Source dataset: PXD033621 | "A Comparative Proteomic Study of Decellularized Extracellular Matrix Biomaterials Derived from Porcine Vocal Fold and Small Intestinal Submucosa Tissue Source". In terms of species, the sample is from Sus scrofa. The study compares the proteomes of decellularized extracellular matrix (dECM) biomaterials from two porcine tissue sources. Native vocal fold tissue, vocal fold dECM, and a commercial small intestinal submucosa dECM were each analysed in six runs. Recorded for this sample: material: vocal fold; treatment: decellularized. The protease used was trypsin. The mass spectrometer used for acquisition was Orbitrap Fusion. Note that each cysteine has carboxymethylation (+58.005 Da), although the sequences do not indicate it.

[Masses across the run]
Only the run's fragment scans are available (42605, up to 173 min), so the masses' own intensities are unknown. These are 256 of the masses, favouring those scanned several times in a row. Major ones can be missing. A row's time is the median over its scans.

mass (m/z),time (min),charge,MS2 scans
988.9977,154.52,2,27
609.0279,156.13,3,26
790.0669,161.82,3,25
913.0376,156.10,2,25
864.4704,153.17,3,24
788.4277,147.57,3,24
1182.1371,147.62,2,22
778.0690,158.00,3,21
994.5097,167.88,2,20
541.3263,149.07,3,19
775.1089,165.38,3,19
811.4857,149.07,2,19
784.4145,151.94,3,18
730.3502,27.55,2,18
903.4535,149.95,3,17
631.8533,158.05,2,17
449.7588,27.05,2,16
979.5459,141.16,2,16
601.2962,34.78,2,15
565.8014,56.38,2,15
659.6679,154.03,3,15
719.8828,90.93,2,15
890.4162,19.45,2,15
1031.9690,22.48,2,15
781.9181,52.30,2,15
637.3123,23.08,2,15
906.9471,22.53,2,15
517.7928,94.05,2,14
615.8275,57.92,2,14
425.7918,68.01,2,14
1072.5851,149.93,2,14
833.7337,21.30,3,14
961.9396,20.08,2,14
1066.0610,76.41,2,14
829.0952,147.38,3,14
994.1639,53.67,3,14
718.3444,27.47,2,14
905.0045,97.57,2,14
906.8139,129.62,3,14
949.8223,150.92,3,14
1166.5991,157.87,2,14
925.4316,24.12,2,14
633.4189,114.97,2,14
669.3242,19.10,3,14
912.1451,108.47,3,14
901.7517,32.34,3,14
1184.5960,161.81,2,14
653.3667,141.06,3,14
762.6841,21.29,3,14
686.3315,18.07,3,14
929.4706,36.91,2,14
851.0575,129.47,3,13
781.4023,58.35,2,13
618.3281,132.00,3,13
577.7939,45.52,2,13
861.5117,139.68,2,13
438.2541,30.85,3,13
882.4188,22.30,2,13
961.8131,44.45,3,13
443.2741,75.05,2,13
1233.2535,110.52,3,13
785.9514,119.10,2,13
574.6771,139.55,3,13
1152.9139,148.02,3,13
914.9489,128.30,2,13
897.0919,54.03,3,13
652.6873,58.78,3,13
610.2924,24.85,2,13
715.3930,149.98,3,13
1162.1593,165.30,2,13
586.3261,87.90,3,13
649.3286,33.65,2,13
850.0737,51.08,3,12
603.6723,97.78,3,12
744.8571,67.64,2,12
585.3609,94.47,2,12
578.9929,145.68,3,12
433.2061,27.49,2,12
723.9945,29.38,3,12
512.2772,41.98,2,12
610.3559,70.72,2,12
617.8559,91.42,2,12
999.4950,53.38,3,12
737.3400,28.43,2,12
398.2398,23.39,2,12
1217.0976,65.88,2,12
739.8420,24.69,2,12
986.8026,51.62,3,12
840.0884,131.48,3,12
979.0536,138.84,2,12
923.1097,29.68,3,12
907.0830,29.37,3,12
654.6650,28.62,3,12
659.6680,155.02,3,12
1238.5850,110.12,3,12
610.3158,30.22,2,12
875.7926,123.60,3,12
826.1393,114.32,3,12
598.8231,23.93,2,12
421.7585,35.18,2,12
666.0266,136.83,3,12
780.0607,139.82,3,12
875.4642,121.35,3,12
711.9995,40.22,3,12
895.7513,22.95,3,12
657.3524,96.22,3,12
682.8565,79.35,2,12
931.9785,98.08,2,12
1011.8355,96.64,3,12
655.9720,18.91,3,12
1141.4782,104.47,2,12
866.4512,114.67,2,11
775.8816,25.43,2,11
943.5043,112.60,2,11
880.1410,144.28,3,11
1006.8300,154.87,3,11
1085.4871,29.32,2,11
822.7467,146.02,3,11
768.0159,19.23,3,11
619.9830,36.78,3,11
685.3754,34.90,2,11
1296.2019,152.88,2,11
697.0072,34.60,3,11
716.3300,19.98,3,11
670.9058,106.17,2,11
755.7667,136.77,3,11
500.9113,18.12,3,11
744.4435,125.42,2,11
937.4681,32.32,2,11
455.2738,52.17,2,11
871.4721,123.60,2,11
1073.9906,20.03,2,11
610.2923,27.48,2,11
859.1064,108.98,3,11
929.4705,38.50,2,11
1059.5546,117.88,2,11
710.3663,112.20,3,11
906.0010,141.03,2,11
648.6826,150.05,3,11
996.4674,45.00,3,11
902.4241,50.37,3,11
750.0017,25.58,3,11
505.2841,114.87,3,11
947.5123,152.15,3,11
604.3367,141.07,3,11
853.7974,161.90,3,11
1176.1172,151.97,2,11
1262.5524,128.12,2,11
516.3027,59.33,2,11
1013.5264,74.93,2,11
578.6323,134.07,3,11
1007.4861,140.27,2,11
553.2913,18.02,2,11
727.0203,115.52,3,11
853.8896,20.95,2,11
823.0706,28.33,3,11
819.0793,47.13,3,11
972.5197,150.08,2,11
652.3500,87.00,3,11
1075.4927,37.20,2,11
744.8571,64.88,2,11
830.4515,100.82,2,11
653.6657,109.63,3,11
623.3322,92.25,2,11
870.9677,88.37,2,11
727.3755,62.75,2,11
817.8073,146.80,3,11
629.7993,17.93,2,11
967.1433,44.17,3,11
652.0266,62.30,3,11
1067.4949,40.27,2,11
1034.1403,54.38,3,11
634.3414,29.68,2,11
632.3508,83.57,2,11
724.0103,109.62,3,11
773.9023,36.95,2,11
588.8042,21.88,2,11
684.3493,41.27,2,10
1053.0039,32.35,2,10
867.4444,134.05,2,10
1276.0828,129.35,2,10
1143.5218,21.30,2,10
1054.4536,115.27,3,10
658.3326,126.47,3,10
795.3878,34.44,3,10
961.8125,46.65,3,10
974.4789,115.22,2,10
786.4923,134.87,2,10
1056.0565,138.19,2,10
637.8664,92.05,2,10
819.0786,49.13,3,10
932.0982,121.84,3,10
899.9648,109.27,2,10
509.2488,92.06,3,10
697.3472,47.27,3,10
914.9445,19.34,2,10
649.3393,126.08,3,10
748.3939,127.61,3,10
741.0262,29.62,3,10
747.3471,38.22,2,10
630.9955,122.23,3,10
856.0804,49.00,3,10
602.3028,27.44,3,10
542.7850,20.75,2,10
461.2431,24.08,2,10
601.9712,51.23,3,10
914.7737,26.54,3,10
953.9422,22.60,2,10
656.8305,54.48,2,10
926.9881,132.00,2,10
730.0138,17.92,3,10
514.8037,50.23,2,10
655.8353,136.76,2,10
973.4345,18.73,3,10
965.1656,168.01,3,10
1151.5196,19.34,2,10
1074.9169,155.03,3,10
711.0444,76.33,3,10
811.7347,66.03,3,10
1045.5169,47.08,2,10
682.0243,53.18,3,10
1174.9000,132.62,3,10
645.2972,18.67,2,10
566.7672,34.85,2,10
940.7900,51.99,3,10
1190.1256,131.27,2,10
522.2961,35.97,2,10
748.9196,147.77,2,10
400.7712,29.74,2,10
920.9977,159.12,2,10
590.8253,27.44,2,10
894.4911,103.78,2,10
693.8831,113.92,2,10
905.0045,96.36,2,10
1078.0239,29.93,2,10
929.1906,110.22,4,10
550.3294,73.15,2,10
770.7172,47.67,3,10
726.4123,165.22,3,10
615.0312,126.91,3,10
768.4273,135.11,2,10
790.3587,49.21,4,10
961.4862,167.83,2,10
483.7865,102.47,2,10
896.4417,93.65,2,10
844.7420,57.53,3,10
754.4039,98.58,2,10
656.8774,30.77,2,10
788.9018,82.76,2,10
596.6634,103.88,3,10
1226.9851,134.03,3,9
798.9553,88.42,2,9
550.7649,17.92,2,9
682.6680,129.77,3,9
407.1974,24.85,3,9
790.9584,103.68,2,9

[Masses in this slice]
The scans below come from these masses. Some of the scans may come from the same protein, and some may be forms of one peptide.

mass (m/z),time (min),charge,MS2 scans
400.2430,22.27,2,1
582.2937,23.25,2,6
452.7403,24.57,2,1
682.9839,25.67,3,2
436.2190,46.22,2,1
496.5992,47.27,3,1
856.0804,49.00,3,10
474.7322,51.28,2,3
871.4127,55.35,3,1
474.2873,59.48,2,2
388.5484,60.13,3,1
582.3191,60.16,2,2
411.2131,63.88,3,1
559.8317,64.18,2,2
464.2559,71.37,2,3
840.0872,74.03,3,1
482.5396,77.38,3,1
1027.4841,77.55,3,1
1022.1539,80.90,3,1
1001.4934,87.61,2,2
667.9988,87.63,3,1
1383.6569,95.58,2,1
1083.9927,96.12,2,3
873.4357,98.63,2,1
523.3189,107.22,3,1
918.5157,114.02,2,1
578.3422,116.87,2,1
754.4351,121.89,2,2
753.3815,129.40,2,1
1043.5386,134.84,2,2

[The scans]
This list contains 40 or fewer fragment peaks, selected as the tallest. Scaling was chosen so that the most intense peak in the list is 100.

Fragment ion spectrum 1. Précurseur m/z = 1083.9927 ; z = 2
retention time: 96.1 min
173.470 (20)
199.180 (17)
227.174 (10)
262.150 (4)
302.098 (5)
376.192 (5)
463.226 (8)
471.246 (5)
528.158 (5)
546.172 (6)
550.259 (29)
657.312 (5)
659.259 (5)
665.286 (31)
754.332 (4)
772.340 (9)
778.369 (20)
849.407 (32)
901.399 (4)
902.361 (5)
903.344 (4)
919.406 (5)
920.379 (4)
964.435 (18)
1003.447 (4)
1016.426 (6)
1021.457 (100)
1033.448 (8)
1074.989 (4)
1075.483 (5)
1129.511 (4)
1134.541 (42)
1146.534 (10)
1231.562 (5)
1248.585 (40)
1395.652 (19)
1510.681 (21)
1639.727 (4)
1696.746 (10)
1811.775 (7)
Hits:
  LLEDGEDFNLGDALDSSNSR: 0.99
Source protein: Keratin 18 (KRT18, A0A4X1WBK2) (or a close relative)
Assigned peaks:
262.15 y2
376.19 y3
463.23 y4
550.26 y5
665.29 y6
778.37 y7
849.41 y8
964.44 y9
1021.46 y10
1134.54 y11
1248.59 y12
1395.65 y13
1510.68 y14
1639.73 y15
1696.75 y16
1811.78 y17
227.17 b2
471.25 b4
657.31 b6
772.34 b7
919.41 b8
1033.45 b9
1146.53 b10
1003.45 y10-H2O
1231.56 y12-NH3
754.33 b7-H2O
901.40 b8-H2O
1016.43 b9-NH3
1129.51 b10-NH3
199.18 a2
1074.99 precursor-H2O 2+
1075.48 precursor-NH3 2+
302.10 int(EDG)

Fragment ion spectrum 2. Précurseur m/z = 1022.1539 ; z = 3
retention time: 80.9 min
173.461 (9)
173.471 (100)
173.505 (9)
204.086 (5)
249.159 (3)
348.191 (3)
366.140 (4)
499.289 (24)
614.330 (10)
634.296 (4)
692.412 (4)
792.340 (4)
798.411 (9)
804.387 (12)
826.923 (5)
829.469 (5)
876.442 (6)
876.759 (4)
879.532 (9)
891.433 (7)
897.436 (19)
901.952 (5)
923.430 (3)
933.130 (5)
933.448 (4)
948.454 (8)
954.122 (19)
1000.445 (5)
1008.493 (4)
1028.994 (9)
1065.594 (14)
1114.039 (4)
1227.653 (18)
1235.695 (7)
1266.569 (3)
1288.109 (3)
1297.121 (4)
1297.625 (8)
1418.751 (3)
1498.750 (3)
Hits:
  GFP[Oxidation]GPPGPDGLP[Oxidation]GSM[Oxidation]GPP[Oxidation]GTPSVDHGFLVTR: 0.30
Source protein: Collagen type IV alpha 1 chain (COL4A1, A0A8D1P524), if the peptide is right
Assigned peaks:
692.41 y6
829.47 y7
1227.65 y11
614.33 y11 2+
1498.75 y14
798.41 y15 2+
826.92 y16 2+
1028.99 y20 2+
1114.04 y22 2+
1297.12 y26 2+
954.12 y29 3+
1008.49 b11
891.43 y17-H2O 2+
1288.11 y26-H2O 2+
1297.63 y26 2+ 13C

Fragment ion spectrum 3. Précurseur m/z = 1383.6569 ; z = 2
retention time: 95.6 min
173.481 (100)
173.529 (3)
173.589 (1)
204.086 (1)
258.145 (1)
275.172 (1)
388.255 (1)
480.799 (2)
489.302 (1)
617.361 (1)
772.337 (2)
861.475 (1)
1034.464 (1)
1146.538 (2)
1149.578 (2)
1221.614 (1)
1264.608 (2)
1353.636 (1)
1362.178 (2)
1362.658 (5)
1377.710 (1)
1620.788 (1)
Hits:
  LLEDGEDFNLGDALDSSNSR[Deamidated]QTIQK: 0.35
Source protein: Keratin 18 (KRT18, A0A4X1WBK2) (or a close relative), if the peptide is right
Assigned peaks:
275.17 y2
388.26 y3
489.30 y4
617.36 y5
861.48 y7
1149.58 y10
1264.61 y11
1377.71 y12
1620.79 y15
772.34 b7
1146.54 b10
258.15 y2-NH3

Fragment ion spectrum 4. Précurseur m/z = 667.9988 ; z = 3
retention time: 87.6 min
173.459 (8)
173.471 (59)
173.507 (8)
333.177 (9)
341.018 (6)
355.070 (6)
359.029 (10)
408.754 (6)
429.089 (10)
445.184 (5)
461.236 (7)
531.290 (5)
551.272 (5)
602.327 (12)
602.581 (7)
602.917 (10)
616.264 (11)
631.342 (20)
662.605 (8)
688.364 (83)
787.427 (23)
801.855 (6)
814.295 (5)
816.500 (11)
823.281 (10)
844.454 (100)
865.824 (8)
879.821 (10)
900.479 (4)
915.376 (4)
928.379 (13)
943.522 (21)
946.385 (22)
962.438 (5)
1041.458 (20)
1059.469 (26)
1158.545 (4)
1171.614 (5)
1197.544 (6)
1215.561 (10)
Hits:
  GGSGWGAGMAGGLVGVGGIQGEK: 0.90
Source protein: Keratin 18 (KRT18, A0A4X1WBK2) (or a close relative)
Assigned peaks:
333.18 y3
461.24 y4
631.34 y6
688.36 y7
787.43 y8
844.45 y9
943.52 y10
445.18 b5
946.39 b12
1059.47 b13
1158.55 b14
1215.56 b15
928.38 b12-H2O
1041.46 b13-H2O
1197.54 b15-H2O

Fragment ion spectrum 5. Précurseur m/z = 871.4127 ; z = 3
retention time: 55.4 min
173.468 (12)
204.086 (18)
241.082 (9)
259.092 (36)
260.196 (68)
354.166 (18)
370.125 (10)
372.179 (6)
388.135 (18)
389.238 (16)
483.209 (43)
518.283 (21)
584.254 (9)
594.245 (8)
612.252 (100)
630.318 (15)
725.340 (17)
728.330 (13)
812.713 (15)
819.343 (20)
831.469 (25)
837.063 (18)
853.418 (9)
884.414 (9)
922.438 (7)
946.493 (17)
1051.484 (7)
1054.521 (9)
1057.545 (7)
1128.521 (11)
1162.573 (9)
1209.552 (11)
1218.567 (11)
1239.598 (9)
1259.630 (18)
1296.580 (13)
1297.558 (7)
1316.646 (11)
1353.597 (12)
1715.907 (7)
Hits:
  AGDARPGPAEESASGPSEDPNVNFLK: 0.90
Source protein: Sequestosome-1 (SQSTM1, A0A8D1QN41)
Assigned peaks:
260.20 y2
831.47 y7
946.49 y8
1162.57 y10
1259.63 y11
630.32 y11 2+
1316.65 y12
922.44 b10
1051.48 b11
1209.55 b13
1296.58 b14
1353.60 b15
1057.55 y9-H2O

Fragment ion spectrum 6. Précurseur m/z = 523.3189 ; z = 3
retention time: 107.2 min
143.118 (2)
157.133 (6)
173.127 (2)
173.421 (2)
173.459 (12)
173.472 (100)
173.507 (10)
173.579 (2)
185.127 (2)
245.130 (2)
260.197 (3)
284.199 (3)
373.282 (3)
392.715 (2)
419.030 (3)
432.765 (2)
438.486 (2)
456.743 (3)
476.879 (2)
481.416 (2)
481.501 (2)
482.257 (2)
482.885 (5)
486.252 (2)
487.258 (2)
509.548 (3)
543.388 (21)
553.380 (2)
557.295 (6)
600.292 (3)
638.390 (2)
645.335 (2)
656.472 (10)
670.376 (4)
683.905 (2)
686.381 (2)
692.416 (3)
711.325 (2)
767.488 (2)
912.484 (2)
Hits:
  ALKDEINQLGLLLK: 0.99
Source protein: Golgin A4 (GOLGA4, A0A8D0SBL5)
Assigned peaks:
260.20 y2
373.28 y3
543.39 y5
656.47 y6
692.42 y12 2+
185.13 b2
557.30 b5
670.38 b6
392.72 b7 2+
912.48 b8
456.74 b8 2+
683.91 y12-NH3 2+
157.13 a2
284.20 int(LGL)

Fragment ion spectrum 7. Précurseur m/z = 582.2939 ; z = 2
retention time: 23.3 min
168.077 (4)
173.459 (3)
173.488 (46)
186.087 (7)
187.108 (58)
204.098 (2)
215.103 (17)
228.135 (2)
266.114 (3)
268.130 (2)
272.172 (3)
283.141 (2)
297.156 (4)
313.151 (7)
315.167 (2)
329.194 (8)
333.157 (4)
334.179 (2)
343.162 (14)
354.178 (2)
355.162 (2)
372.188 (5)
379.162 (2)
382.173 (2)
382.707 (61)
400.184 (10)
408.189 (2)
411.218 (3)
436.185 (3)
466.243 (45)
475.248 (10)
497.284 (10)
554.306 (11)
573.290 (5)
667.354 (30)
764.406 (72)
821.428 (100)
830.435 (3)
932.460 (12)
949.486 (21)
Hits: no reliable match

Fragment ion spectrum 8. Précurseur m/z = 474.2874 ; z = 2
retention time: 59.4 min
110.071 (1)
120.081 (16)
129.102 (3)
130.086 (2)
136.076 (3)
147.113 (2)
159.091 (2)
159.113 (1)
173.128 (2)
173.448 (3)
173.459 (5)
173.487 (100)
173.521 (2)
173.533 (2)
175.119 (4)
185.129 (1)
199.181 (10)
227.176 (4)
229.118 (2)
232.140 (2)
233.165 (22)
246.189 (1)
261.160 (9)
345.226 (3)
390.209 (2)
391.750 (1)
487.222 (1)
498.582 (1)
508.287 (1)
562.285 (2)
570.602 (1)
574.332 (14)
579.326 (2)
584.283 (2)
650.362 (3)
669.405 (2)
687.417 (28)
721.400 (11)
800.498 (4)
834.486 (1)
Hits:
  LLAAALGYR: 0.90
Source protein: DIS3-like exonuclease 2 (DIS3L2, A0A8D1RBY4)
Assigned peaks:
175.12 y1
508.29 y4
579.33 y5
650.36 y6
721.40 y7
834.49 y8
227.18 b2
199.18 a2
136.08 Imm-Y

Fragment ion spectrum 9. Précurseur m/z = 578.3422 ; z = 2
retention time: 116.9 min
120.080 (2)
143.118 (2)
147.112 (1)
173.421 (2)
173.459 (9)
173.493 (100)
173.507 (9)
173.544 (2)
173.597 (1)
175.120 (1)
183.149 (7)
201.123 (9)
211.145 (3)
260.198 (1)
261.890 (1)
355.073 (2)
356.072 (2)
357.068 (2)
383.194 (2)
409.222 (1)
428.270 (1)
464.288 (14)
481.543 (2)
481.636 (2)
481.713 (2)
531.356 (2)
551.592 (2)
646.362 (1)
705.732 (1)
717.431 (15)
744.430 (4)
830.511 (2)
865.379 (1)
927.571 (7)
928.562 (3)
Hits:
  DIPIWGTLIK: 0.99
Source protein: Lysophosphatidylcholine acyltransferase 1 (LPCAT1, A0A8D1EH62)
Assigned peaks:
147.11 y1
260.20 y2
531.36 y5
717.43 y6
830.51 y7
927.57 y8
464.29 y8 2+
201.12 a2

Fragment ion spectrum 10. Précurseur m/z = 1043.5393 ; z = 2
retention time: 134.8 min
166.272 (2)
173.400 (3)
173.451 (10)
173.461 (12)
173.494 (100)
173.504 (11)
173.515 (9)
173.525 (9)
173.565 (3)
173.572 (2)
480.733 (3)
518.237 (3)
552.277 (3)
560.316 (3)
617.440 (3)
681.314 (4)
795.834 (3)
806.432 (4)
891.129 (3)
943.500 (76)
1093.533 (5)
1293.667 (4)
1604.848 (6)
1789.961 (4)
Hits:
  EAPPSPLTSLALLDEYVDR: 0.90
Source protein: EMI domain-containing protein (A0A8D1WEG5)
Assigned peaks:
552.28 y4
681.31 y5
1093.53 y9
1293.67 y11
1604.85 y14
943.50 y17 2+

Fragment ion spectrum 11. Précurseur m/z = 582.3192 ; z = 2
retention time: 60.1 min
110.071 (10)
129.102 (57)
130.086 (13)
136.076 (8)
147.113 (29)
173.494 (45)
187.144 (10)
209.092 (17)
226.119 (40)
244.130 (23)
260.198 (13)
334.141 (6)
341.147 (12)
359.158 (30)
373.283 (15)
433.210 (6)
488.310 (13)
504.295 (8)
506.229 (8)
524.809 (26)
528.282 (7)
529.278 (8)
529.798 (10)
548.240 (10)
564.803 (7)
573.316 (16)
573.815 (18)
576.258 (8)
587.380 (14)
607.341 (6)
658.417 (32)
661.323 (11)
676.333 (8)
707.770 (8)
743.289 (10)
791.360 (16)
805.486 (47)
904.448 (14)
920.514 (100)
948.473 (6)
Hits:
  DKDFAVDIIK: 0.99
Source protein: inorganic diphosphatase (PPA1, A0A8D1HDG6)
Assigned peaks:
147.11 y1
260.20 y2
373.28 y3
488.31 y4
587.38 y5
658.42 y6
805.49 y7
920.51 y8
524.81 y9 2+
244.13 b2
359.16 b3
506.23 b4
676.33 b6
791.36 b7
904.45 b8
129.10 y1-H2O
130.09 y1-NH3
226.12 b2-H2O
341.15 b3-H2O
573.32 precursor-H2O 2+
573.82 precursor-NH3 2+
334.14 int(DFA)
433.21 int(DFAV)

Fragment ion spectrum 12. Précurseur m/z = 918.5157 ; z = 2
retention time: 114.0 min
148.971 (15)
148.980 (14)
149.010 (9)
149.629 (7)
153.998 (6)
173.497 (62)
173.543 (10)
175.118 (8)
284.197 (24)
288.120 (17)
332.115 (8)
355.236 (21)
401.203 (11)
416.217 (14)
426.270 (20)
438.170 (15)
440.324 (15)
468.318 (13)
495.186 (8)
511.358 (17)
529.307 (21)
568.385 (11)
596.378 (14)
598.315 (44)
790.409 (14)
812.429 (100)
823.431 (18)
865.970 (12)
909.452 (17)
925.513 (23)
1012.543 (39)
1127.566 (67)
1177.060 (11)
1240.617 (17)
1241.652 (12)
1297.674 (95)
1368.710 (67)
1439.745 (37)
Hits:
  LGLLAAGLDSLPADSLGPR: 0.99
Source protein: EMI domain-containing protein (A0A8D1WEG5)
Assigned peaks:
175.12 y1
529.31 y5
812.43 y8
925.51 y9
1012.54 y10
1127.57 y11
1297.67 y13
1368.71 y14
1439.75 y15
284.20 b3
468.32 b5
596.38 b7
440.32 a5
568.39 a7
355.24 int(GLLA)

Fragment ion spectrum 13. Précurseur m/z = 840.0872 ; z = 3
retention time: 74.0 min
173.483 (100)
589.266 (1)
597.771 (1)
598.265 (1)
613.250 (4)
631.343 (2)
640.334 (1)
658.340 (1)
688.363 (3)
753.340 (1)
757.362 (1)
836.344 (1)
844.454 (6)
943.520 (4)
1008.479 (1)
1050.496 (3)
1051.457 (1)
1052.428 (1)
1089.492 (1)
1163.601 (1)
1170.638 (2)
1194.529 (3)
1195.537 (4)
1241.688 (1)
Compared with scan 4, this peptide measures about 516.27 Da heavier. Recurring here: scan 4's y6, y7, y9 and y10.
Hits:
  SSSVRGGSGWGAGMAGGLVGVGGIQGEK: 0.90
Source protein: Keratin 18 (KRT18, A0A4X1WBK2) (or a close relative)
Assigned peaks:
631.34 y6
688.36 y7
844.45 y9
943.52 y10
1170.64 y13
1241.69 y14
1089.49 b12
1163.60 y26-H2O 2+
757.36 b9-H2O

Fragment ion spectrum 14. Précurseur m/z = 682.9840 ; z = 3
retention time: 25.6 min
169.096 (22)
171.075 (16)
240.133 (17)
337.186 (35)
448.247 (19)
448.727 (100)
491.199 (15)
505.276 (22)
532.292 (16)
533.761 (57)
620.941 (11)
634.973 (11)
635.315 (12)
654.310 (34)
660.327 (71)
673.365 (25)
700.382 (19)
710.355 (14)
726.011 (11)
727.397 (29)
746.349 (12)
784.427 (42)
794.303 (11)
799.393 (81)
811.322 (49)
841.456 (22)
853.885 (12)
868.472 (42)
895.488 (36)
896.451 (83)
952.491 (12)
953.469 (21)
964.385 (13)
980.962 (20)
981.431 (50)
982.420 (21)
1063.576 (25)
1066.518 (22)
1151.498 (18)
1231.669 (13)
Hits:
  ANQWACTMREAEPKPEK: 0.60
Source protein: Transmembrane protein 33 (TMEM33, A0A8D0W1Z1), if the peptide is right
Assigned peaks:
727.40 y6

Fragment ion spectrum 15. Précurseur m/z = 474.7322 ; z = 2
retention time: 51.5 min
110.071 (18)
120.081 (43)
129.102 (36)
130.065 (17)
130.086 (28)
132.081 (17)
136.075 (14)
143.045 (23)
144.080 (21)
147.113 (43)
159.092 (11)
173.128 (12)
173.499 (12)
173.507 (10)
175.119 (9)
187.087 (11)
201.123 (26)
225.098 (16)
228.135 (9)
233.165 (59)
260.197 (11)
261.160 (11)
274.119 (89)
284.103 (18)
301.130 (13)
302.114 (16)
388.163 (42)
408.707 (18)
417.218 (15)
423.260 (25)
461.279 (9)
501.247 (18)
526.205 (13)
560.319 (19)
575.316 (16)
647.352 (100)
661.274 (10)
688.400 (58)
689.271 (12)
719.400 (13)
Hits:
  DWSHYLK: 0.99
Source protein: Keratin 18 (KRT18, A0A4X1WBK2) (or a close relative)
Assigned peaks:
147.11 y1
260.20 y2
423.26 y3
560.32 y4
647.35 y5
417.22 y6 2+
302.11 b2
526.21 b4
689.27 b5
129.10 y1-H2O
130.09 y1-NH3
408.71 y6-NH3 2+
284.10 b2-H2O
274.12 a2
661.27 a5
225.10 int(SH)
301.13 int(HY)
388.16 int(SHY)
501.25 int(SHYL)
110.07 Imm-H
136.08 Imm-Y
159.09 Imm-W

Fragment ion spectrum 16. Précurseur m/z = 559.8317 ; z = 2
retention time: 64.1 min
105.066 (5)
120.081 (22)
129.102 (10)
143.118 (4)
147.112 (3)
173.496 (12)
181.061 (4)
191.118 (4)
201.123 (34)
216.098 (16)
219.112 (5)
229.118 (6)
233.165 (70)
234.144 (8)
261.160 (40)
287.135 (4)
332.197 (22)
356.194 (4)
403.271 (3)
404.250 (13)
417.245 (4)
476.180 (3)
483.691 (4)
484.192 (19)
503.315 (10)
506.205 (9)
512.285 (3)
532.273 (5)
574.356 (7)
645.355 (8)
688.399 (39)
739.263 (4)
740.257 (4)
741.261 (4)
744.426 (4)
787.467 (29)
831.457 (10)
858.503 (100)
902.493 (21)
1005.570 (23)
Hits:
  IFAVNAVGISK: 0.90
Assigned peaks:
147.11 y1
234.14 y2
404.25 y4
503.32 y5
574.36 y6
688.40 y7
787.47 y8
858.50 y9
1005.57 y10
261.16 b2
332.20 b3
129.10 y1-H2O
233.17 a2
191.12 int(FA-CO)
201.12 int(IS)
219.11 int(FA)
356.19 int(AVNA)
120.08 Imm-F

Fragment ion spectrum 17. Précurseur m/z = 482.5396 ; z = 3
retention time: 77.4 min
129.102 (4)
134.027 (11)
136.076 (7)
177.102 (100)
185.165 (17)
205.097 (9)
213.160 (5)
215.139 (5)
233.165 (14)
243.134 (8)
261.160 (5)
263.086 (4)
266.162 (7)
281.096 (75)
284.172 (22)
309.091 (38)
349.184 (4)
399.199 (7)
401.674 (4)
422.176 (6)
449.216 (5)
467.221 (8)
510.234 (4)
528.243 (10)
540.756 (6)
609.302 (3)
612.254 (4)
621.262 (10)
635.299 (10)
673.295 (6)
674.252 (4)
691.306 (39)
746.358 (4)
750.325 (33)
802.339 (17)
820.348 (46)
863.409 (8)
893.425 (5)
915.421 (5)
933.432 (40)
Hits:
  GFCFLEYEDHK: 0.99
Source protein: Heterogeneous nuclear ribonucleoprotein R (HNRNPR, A0A8D1CB31)
Assigned peaks:
284.17 y2
399.20 y3
528.24 y4
691.31 y5
820.35 y6
933.43 y7
467.22 y7 2+
540.76 y8 2+
621.26 y9 2+
205.10 b2
129.10 y1-H2O
266.16 y2-H2O
510.23 y4-H2O
673.30 y5-H2O
802.34 y6-H2O
401.67 y6-H2O 2+
915.42 y7-H2O
612.25 y9-H2O 2+
177.10 a2
215.14 int(LE-CO)
233.17 int(FL-CO)
243.13 int(LE)
261.16 int(FL)
281.10 int(FC-CO)
309.09 int(FC)
422.18 int(CFL)
136.08 Imm-Y
Looks chimeric with: VLDWICR, charge 2, m/z 481.74; its peaks: b2 213.16, y3 449.22, y4 635.30, y5 750.33, y6 863.41

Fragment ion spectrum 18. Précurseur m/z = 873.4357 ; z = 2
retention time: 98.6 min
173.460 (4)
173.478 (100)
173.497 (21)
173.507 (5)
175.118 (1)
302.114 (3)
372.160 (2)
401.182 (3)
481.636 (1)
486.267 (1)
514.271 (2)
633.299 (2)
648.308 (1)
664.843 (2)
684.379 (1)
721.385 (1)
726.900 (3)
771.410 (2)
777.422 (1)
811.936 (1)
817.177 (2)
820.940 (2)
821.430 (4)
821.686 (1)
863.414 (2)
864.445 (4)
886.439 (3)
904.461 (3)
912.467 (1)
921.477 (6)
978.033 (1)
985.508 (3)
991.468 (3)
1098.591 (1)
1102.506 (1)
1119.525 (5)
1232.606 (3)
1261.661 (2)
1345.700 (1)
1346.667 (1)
Hits:
  WDVLIQQATQCLNR: 0.90
Source protein: Heterogeneous nuclear ribonucleoprotein U like 1 (HNRNPUL1, A0A8D0UF89)
Assigned peaks:
175.12 y1
863.41 y7
991.47 y8
1119.53 y9
1232.61 y10
1345.70 y11
302.11 b2
401.18 b3
514.27 b4
1102.51 y9-NH3
664.84 y11-NH3 2+
864.45 precursor-H2O 2+
Looks chimeric with: LPCIYLVDSGGANLPR, charge 2, m/z 873.45; its peaks: b3 372.16, b5 648.31, y7 684.38, y8 771.41, y9 886.44, y10 985.51, y11 1098.59, y12 1261.66

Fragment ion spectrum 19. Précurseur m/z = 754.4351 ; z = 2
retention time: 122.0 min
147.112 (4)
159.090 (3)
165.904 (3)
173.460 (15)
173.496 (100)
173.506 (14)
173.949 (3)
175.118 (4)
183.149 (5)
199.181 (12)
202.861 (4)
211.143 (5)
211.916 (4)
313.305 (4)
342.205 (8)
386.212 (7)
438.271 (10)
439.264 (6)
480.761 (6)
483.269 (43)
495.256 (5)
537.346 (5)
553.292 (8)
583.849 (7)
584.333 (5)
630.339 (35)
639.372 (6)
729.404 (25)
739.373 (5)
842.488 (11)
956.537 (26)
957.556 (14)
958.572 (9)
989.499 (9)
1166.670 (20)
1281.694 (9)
Hits:
  LLDPINLVFPPGGR: 0.99
Source protein: Conserved oligomeric Golgi complex subunit 5 (A0A8D1RX82)
Assigned peaks:
175.12 y1
386.21 y4
483.27 y5
630.34 y6
729.40 y7
842.49 y8
956.54 y9
1166.67 y11
583.85 y11 2+
1281.69 y12
342.21 b3
199.18 a2
183.15 int(PI-CO)
211.14 int(PI)
438.27 int(PINL)

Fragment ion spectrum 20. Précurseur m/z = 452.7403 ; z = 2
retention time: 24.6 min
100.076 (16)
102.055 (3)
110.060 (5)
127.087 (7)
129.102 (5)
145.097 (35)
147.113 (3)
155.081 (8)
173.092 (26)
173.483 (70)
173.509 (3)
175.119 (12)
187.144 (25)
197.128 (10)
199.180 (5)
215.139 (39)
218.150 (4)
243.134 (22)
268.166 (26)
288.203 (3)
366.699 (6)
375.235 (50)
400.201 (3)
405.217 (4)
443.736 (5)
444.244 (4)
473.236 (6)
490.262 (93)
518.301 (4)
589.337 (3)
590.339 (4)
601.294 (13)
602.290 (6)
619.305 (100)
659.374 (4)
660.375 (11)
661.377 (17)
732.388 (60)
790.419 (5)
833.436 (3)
Hits:
  ATLEN[Deamidated]SLR: 0.99
Source protein: Keratin 18 (KRT18, A0A4X1WBK2) (or a close relative)
Assigned peaks:
175.12 y1
288.20 y2
375.24 y3
490.26 y4
619.31 y5
732.39 y6
366.70 y6 2+
833.44 y7
173.09 b2
473.24 y4-NH3
601.29 y5-H2O
155.08 b2-H2O
268.17 b3-H2O
145.10 a2
443.74 precursor-H2O 2+
187.14 int(TL-CO)
197.13 int(TL-H2O)
215.14 int(TL)
243.13 int(LE)
102.06 Imm-E

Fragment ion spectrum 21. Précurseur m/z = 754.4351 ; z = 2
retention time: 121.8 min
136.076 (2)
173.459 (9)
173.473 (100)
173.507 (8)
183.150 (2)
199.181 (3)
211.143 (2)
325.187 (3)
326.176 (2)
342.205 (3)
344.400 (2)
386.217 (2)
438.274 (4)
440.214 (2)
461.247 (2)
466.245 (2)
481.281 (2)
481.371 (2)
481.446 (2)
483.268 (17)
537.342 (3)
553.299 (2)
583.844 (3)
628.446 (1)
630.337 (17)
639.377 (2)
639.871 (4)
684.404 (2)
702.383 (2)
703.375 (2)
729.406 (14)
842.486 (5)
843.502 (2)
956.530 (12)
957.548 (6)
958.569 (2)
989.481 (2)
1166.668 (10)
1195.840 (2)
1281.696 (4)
Same precursor as scan 19 and at about the same time. The peaks in common include that scan's y5, y6, y7, y8, y9, y11, y11 2+ and y12.
Hits:
  LLDPINLVFPPGGR: 0.99
Source protein: Conserved oligomeric Golgi complex subunit 5 (A0A8D1RX82)
Assigned peaks:
386.22 y4
483.27 y5
630.34 y6
729.41 y7
842.49 y8
956.53 y9
1166.67 y11
583.84 y11 2+
1281.70 y12
342.21 b3
466.25 y5-NH3
199.18 a2
325.19 int(PIN)
438.27 int(PINL)
440.21 int(DPIN)
537.34 int(PINLV)

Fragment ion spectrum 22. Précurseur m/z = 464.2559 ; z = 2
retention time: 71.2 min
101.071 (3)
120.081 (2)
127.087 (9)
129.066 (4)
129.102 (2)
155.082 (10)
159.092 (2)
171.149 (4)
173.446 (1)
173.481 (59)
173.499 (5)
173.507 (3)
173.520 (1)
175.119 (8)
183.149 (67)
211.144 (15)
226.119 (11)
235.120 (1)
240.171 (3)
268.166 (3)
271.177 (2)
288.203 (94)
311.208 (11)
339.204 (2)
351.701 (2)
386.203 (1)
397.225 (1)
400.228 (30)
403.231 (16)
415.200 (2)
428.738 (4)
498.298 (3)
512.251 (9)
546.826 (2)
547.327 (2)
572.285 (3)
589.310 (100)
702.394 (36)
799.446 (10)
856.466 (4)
Hits:
  AGPIWDLR: 0.99
Source protein: Heterogeneous nuclear ribonucleoprotein R (HNRNPR, A0A8D1CB31)
Assigned peaks:
175.12 y1
288.20 y2
403.23 y3
589.31 y4
702.39 y5
351.70 y5 2+
799.45 y6
400.23 y6 2+
856.47 y7
428.74 y7 2+
129.07 b2
226.12 b3
339.20 b4
271.18 y2-NH3
386.20 y3-NH3
572.29 y4-NH3
101.07 a2
311.21 a4
127.09 int(GP-CO)
155.08 int(GP)
183.15 int(PI-CO)
211.14 int(PI)
268.17 int(GPI)
397.23 int(PIW)
415.20 int(IWD)
512.25 int(PIWD)
159.09 Imm-W

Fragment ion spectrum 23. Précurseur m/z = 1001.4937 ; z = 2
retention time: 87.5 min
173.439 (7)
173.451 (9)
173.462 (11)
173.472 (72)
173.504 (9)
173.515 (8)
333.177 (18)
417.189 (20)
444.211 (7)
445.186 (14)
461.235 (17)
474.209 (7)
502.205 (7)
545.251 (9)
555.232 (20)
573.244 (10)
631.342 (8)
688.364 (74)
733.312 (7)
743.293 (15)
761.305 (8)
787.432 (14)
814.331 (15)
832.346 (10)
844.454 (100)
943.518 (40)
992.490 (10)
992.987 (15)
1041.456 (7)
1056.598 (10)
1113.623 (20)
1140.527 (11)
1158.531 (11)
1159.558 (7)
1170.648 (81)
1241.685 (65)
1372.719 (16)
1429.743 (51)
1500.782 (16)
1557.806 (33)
Same neutral mass as scan 4, in a different charge state and at about the same time. Recurring here: scan 4's b14, y3, y4, y6, y7, y8, y9 and y10.
Hits:
  GGSGWGAGMAGGLVGVGGIQGEK: 0.99
Source protein: Keratin 18 (KRT18, A0A4X1WBK2) (or a close relative)
Assigned peaks:
333.18 y3
461.24 y4
631.34 y6
688.36 y7
787.43 y8
844.45 y9
943.52 y10
1056.60 y11
1113.62 y12
1170.65 y13
1241.69 y14
1372.72 y15
1429.74 y16
1500.78 y17
1557.81 y18
445.19 b5
502.21 b6
573.24 b7
761.31 b9
832.35 b10
1158.53 b14
444.21 y4-NH3
555.23 b7-H2O
743.29 b9-H2O
814.33 b10-H2O
1041.46 b13-H2O
1140.53 b14-H2O
417.19 a5
474.21 a6
733.31 a9
992.49 precursor-H2O 2+
992.99 precursor-NH3 2+

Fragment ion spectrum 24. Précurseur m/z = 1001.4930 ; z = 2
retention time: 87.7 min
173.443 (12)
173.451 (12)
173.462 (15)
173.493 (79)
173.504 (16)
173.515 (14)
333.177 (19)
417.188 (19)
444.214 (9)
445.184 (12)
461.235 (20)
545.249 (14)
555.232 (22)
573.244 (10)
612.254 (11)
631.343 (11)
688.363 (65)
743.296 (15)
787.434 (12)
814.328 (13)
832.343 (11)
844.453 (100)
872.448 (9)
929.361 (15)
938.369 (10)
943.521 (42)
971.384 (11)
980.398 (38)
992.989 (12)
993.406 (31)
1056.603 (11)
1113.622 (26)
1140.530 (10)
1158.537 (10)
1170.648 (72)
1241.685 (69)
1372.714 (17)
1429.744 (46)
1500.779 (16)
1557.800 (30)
The same precursor as scan 23 and at about the same time. Shared peaks include that scan's y11, y12, y13, y14, y15, y16, y17 and y18.
Hits:
  GGSGWGAGMAGGLVGVGGIQGEK: 0.99
Source protein: Keratin 18 (KRT18, A0A4X1WBK2) (or a close relative)
Assigned peaks:
333.18 y3
461.24 y4
631.34 y6
688.36 y7
787.43 y8
844.45 y9
943.52 y10
1056.60 y11
1113.62 y12
1170.65 y13
1241.69 y14
1372.71 y15
1429.74 y16
1500.78 y17
1557.80 y18
872.45 y19 2+
445.18 b5
573.24 b7
832.34 b10
1158.54 b14
444.21 y4-NH3
555.23 b7-H2O
612.25 b8-H2O
743.30 b9-H2O
814.33 b10-H2O
1140.53 b14-H2O
417.19 a5
545.25 a7
992.99 precursor-NH3 2+

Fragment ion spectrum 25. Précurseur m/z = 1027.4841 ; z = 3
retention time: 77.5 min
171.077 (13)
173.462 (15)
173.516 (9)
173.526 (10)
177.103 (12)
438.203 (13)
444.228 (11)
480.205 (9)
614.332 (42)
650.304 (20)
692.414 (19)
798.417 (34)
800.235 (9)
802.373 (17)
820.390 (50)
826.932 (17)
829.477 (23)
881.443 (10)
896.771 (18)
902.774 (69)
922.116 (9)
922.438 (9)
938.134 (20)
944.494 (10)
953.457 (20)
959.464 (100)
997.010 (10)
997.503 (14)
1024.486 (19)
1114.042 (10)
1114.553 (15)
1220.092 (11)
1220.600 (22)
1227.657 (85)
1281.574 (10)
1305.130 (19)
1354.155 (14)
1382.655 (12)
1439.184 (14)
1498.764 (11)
Hits:
  GFP[Oxidation]GPP[Oxidation]GPDGLP[Oxidation]GSM[Oxidation]GPP[Oxidation]GTPSVDHGFLVTR: 0.35
Source protein: Collagen type IV alpha 1 chain (COL4A1, A0A8D1P524), if the peptide is right
Assigned peaks:
692.41 y6
829.48 y7
944.49 y8
1227.66 y11
614.33 y11 2+
1498.76 y14
798.42 y15 2+
826.93 y16 2+
1114.04 y22 2+
1220.09 y24 2+
1305.13 y26 2+
959.46 y29 3+
1024.49 b11
1281.57 b14
177.10 a2
438.20 int(P[Oxidation]GPP[Oxidation]G)
1114.55 y22 2+ 13C
1220.60 y24 2+ 13C

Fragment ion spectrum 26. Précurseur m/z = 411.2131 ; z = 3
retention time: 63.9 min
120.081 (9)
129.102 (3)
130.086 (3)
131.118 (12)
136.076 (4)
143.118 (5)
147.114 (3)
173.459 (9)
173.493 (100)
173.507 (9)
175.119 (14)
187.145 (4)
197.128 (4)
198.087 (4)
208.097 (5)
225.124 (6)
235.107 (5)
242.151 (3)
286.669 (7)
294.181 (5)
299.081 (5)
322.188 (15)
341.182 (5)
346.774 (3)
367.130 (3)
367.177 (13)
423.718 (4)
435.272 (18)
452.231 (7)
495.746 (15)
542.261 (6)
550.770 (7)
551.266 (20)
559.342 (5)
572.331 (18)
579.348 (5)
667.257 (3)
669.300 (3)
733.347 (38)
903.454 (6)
Hits:
  LQSGICHLFR: 0.99
Source protein: Aspartate--tRNA ligase, cytoplasmic (F1S0D9)
Assigned peaks:
175.12 y1
322.19 y2
435.27 y3
572.33 y4
286.67 y4 2+
733.35 y5
367.18 y5 2+
423.72 y6 2+
903.45 y7
452.23 y7 2+
495.75 y8 2+
242.15 b2
550.77 y9-H2O 2+
551.27 y9-NH3 2+
225.12 b2-NH3
299.08 int(CH)
120.08 Imm-F

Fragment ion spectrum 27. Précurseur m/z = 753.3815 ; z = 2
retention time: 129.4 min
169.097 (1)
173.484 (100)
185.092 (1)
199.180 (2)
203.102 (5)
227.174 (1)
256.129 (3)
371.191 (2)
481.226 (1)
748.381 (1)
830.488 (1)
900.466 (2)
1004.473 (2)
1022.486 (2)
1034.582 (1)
Hits:
  LITSFGELCLPASP: 0.90
Source protein: Enolase-phosphatase 1 (A0A8D1DG16)
Assigned peaks:
203.10 y2
371.19 y4
227.17 b2
748.38 b7
1022.49 b9
185.09 y2-H2O
256.13 y3-H2O
1004.47 b9-H2O
199.18 a2

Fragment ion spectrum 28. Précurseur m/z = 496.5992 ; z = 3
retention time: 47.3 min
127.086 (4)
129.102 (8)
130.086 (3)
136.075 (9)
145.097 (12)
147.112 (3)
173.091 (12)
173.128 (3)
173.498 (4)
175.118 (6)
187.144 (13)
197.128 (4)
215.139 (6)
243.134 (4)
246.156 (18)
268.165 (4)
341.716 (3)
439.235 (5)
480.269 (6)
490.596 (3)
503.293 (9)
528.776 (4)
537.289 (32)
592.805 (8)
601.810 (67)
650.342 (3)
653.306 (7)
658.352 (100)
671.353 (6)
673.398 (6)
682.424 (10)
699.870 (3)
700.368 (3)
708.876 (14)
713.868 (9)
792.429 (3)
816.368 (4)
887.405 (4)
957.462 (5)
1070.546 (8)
Compared with scan 20, the neutral mass is about 583.31 Da heavier. Recurring here: scan 20's b2 and y1. Moved by the same mass, divided by the ion's charge: that scan's y6 2+ to 658.35 (y11 2+ here).
Hits:
  ATLENSLREVEAR: 0.99
Source protein: Keratin 18 (KRT18, A0A4X1WBK2) (or a close relative)
Assigned peaks:
175.12 y1
246.16 y2
480.27 y8 2+
537.29 y9 2+
601.81 y10 2+
658.35 y11 2+
439.24 y11 3+
708.88 y12 2+
173.09 b2
528.78 y9-NH3 2+
592.81 y10-H2O 2+
699.87 y12-H2O 2+
700.37 y12-NH3 2+
268.17 b3-H2O
145.10 a2
490.60 precursor-H2O 3+
187.14 int(TL-CO)
197.13 int(TL-H2O)
215.14 int(TL)
243.13 int(LE)

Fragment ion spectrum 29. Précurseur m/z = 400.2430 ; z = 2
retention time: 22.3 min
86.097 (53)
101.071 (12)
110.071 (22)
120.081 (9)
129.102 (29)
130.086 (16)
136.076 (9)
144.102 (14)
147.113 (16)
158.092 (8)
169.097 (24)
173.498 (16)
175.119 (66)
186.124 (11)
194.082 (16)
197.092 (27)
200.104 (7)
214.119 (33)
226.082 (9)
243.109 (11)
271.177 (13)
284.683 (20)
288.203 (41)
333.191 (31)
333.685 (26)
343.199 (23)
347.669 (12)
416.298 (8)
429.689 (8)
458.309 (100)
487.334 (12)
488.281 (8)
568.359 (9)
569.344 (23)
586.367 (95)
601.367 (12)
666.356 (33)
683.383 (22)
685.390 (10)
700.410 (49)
Hits:
  VNQGLIR: 0.90
Source protein: Serine/threonine-protein phosphatase 2A activator (PTPA, A0A8W4FEW9)
Assigned peaks:
175.12 y1
288.20 y2
458.31 y4
586.37 y5
700.41 y6
214.12 b2
158.09 y1-NH3
271.18 y2-NH3
569.34 y5-NH3
683.38 y6-NH3
197.09 b2-NH3
186.12 a2
243.11 int(NQ)
86.10 Imm-L/I
101.07 Imm-Q

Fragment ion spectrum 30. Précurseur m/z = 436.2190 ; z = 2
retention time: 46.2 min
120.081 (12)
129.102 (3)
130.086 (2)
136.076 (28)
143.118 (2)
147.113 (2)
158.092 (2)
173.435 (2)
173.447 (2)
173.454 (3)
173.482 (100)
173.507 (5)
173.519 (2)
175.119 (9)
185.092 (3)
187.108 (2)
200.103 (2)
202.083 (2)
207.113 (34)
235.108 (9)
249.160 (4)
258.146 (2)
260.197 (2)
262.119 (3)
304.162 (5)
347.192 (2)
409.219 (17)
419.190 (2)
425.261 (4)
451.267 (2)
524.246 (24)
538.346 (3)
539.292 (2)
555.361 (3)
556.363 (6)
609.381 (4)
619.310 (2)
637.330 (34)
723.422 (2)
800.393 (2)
Hits:
  AYIDSFR: 0.90
Source protein: Aspartate--tRNA ligase, cytoplasmic (F1S0D9)
Assigned peaks:
175.12 y1
409.22 y3
524.25 y4
637.33 y5
800.39 y6
235.11 b2
158.09 y1-NH3
207.11 a2
120.08 Imm-F
136.08 Imm-Y

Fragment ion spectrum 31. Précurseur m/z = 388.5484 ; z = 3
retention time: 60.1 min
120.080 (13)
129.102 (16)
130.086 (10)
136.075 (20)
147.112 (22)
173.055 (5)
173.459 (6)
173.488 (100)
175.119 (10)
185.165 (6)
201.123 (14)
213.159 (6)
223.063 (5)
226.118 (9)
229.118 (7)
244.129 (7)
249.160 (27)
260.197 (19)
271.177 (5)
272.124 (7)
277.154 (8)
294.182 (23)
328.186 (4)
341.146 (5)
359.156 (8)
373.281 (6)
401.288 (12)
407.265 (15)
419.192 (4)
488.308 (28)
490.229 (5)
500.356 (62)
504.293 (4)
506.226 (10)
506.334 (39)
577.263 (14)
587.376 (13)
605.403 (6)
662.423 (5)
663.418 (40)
Same neutral mass as scan 11, at another charge and at about the same time. Shared peaks include that scan's b2, b3, b4, y1, y2, y3, y4 and y5.
Hits:
  DKDFAVDIIK: 0.99
Source protein: inorganic diphosphatase (PPA1, A0A8D1HDG6)
Assigned peaks:
147.11 y1
260.20 y2
373.28 y3
488.31 y4
587.38 y5
244.13 b2
359.16 b3
506.23 b4
577.26 b5
129.10 y1-H2O
130.09 y1-NH3
226.12 b2-H2O
341.15 b3-H2O
328.19 int(VDI)
120.08 Imm-F

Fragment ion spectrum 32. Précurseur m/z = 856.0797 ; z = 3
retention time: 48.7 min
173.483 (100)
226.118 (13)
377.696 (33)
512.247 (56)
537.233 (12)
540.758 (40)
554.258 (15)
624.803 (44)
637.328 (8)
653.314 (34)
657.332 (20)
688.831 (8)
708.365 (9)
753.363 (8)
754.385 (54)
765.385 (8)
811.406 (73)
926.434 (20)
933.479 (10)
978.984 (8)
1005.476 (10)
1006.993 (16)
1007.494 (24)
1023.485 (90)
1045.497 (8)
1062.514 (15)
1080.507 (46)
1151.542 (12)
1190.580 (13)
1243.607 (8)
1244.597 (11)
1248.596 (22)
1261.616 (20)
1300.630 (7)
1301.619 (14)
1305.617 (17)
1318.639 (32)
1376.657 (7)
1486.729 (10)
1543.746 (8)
Hits: no confident match

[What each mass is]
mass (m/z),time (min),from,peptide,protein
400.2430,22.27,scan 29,VNQGLIR,PTPA
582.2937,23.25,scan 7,not assigned,-
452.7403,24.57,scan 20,ATLEN[Deamidated]SLR,KRT18 (or a close relative)
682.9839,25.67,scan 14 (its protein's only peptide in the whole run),ANQWACTMREAEPKPEK (uncertain),"TMEM33, if the peptide is right (rests on one peptide)"
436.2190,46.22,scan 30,AYIDSFR,"Aspartate--tRNA ligase, cytoplasmic (F1S0D9)"
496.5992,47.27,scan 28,ATLENSLREVEAR,KRT18 (or a close relative)
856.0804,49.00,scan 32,not assigned,-
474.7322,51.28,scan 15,DWSHYLK,KRT18 (or a close relative)
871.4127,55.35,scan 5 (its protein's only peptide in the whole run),AGDARPGPAEESASGPSEDPNVNFLK,SQSTM1 (rests on one peptide)
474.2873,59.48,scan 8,LLAAALGYR,DIS3L2
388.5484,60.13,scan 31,DKDFAVDIIK,PPA1
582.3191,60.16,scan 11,DKDFAVDIIK,PPA1
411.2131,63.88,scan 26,LQSGICHLFR,"Aspartate--tRNA ligase, cytoplasmic (F1S0D9)"
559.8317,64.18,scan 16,IFAVNAVGISK,-
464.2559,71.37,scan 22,AGPIWDLR,HNRNPR
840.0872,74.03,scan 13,SSSVRGGSGWGAGMAGGLVGVGGIQGEK,KRT18 (or a close relative)
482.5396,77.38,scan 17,GFCFLEYEDHK,HNRNPR
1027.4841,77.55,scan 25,GFP[Oxidation]GPP[Oxidation]GPDGLP[Oxidation]GSM[Oxidation]GPP[Oxidation]GTPSVDHGFLVTR (only a guess),"COL4A1, if the peptide is right"
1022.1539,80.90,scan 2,GFP[Oxidation]GPPGPDGLP[Oxidation]GSM[Oxidation]GPP[Oxidation]GTPSVDHGFLVTR (only a guess),"COL4A1, if the peptide is right"
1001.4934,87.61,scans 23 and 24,GGSGWGAGMAGGLVGVGGIQGEK,KRT18 (or a close relative)
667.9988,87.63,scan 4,GGSGWGAGMAGGLVGVGGIQGEK,KRT18 (or a close relative)
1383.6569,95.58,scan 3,LLEDGEDFNLGDALDSSNSR[Deamidated]QTIQK (only a guess),"KRT18 (or a close relative), if the peptide is right"
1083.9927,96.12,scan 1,LLEDGEDFNLGDALDSSNSR,KRT18 (or a close relative)
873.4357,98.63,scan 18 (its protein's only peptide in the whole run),WDVLIQQATQCLNR,HNRNPUL1 (rests on one peptide)
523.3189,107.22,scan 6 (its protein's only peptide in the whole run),ALKDEINQLGLLLK,GOLGA4 (rests on one peptide)
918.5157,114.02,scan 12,LGLLAAGLDSLPADSLGPR,EMI domain-containing protein (A0A8D1WEG5)
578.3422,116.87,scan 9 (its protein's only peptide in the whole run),DIPIWGTLIK,LPCAT1 (rests on one peptide)
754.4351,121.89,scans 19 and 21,LLDPINLVFPPGGR,Conserved oligomeric Golgi complex subunit 5 (A0A8D1RX82)
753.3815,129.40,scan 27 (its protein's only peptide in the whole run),LITSFGELCLPASP,Enolase-phosphatase 1 (A0A8D1DG16) (rests on one peptide)
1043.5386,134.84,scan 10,EAPPSPLTSLALLDEYVDR,EMI domain-containing protein (A0A8D1WEG5)

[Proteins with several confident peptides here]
- Scans 1, 4, 13, 15, 20, 23, 24 and 28: 6 peptides of Keratin 18 (KRT18, A0A4X1WBK2). These scans cover residues 47-74, 118-124, 311-323 and 376-395 of its 423 residues. Scan 3 may belong here too.
- Scans 10 and 12: 2 peptides of EMI domain-containing protein (A0A8D1WEG5). These scans cover residues 288-306 and 703-721 of its 766 residues.
- Scans 17 and 22: 2 peptides of Heterogeneous nuclear ribonucleoprotein R (HNRNPR, A0A8D1CB31). These scans cover residues 188-195 and 290-300 of its 633 residues.
- Scans 26 and 30: 2 peptides of Aspartate--tRNA ligase, cytoplasmic (F1S0D9). These scans cover residues 198-207 and 454-460 of its 501 residues.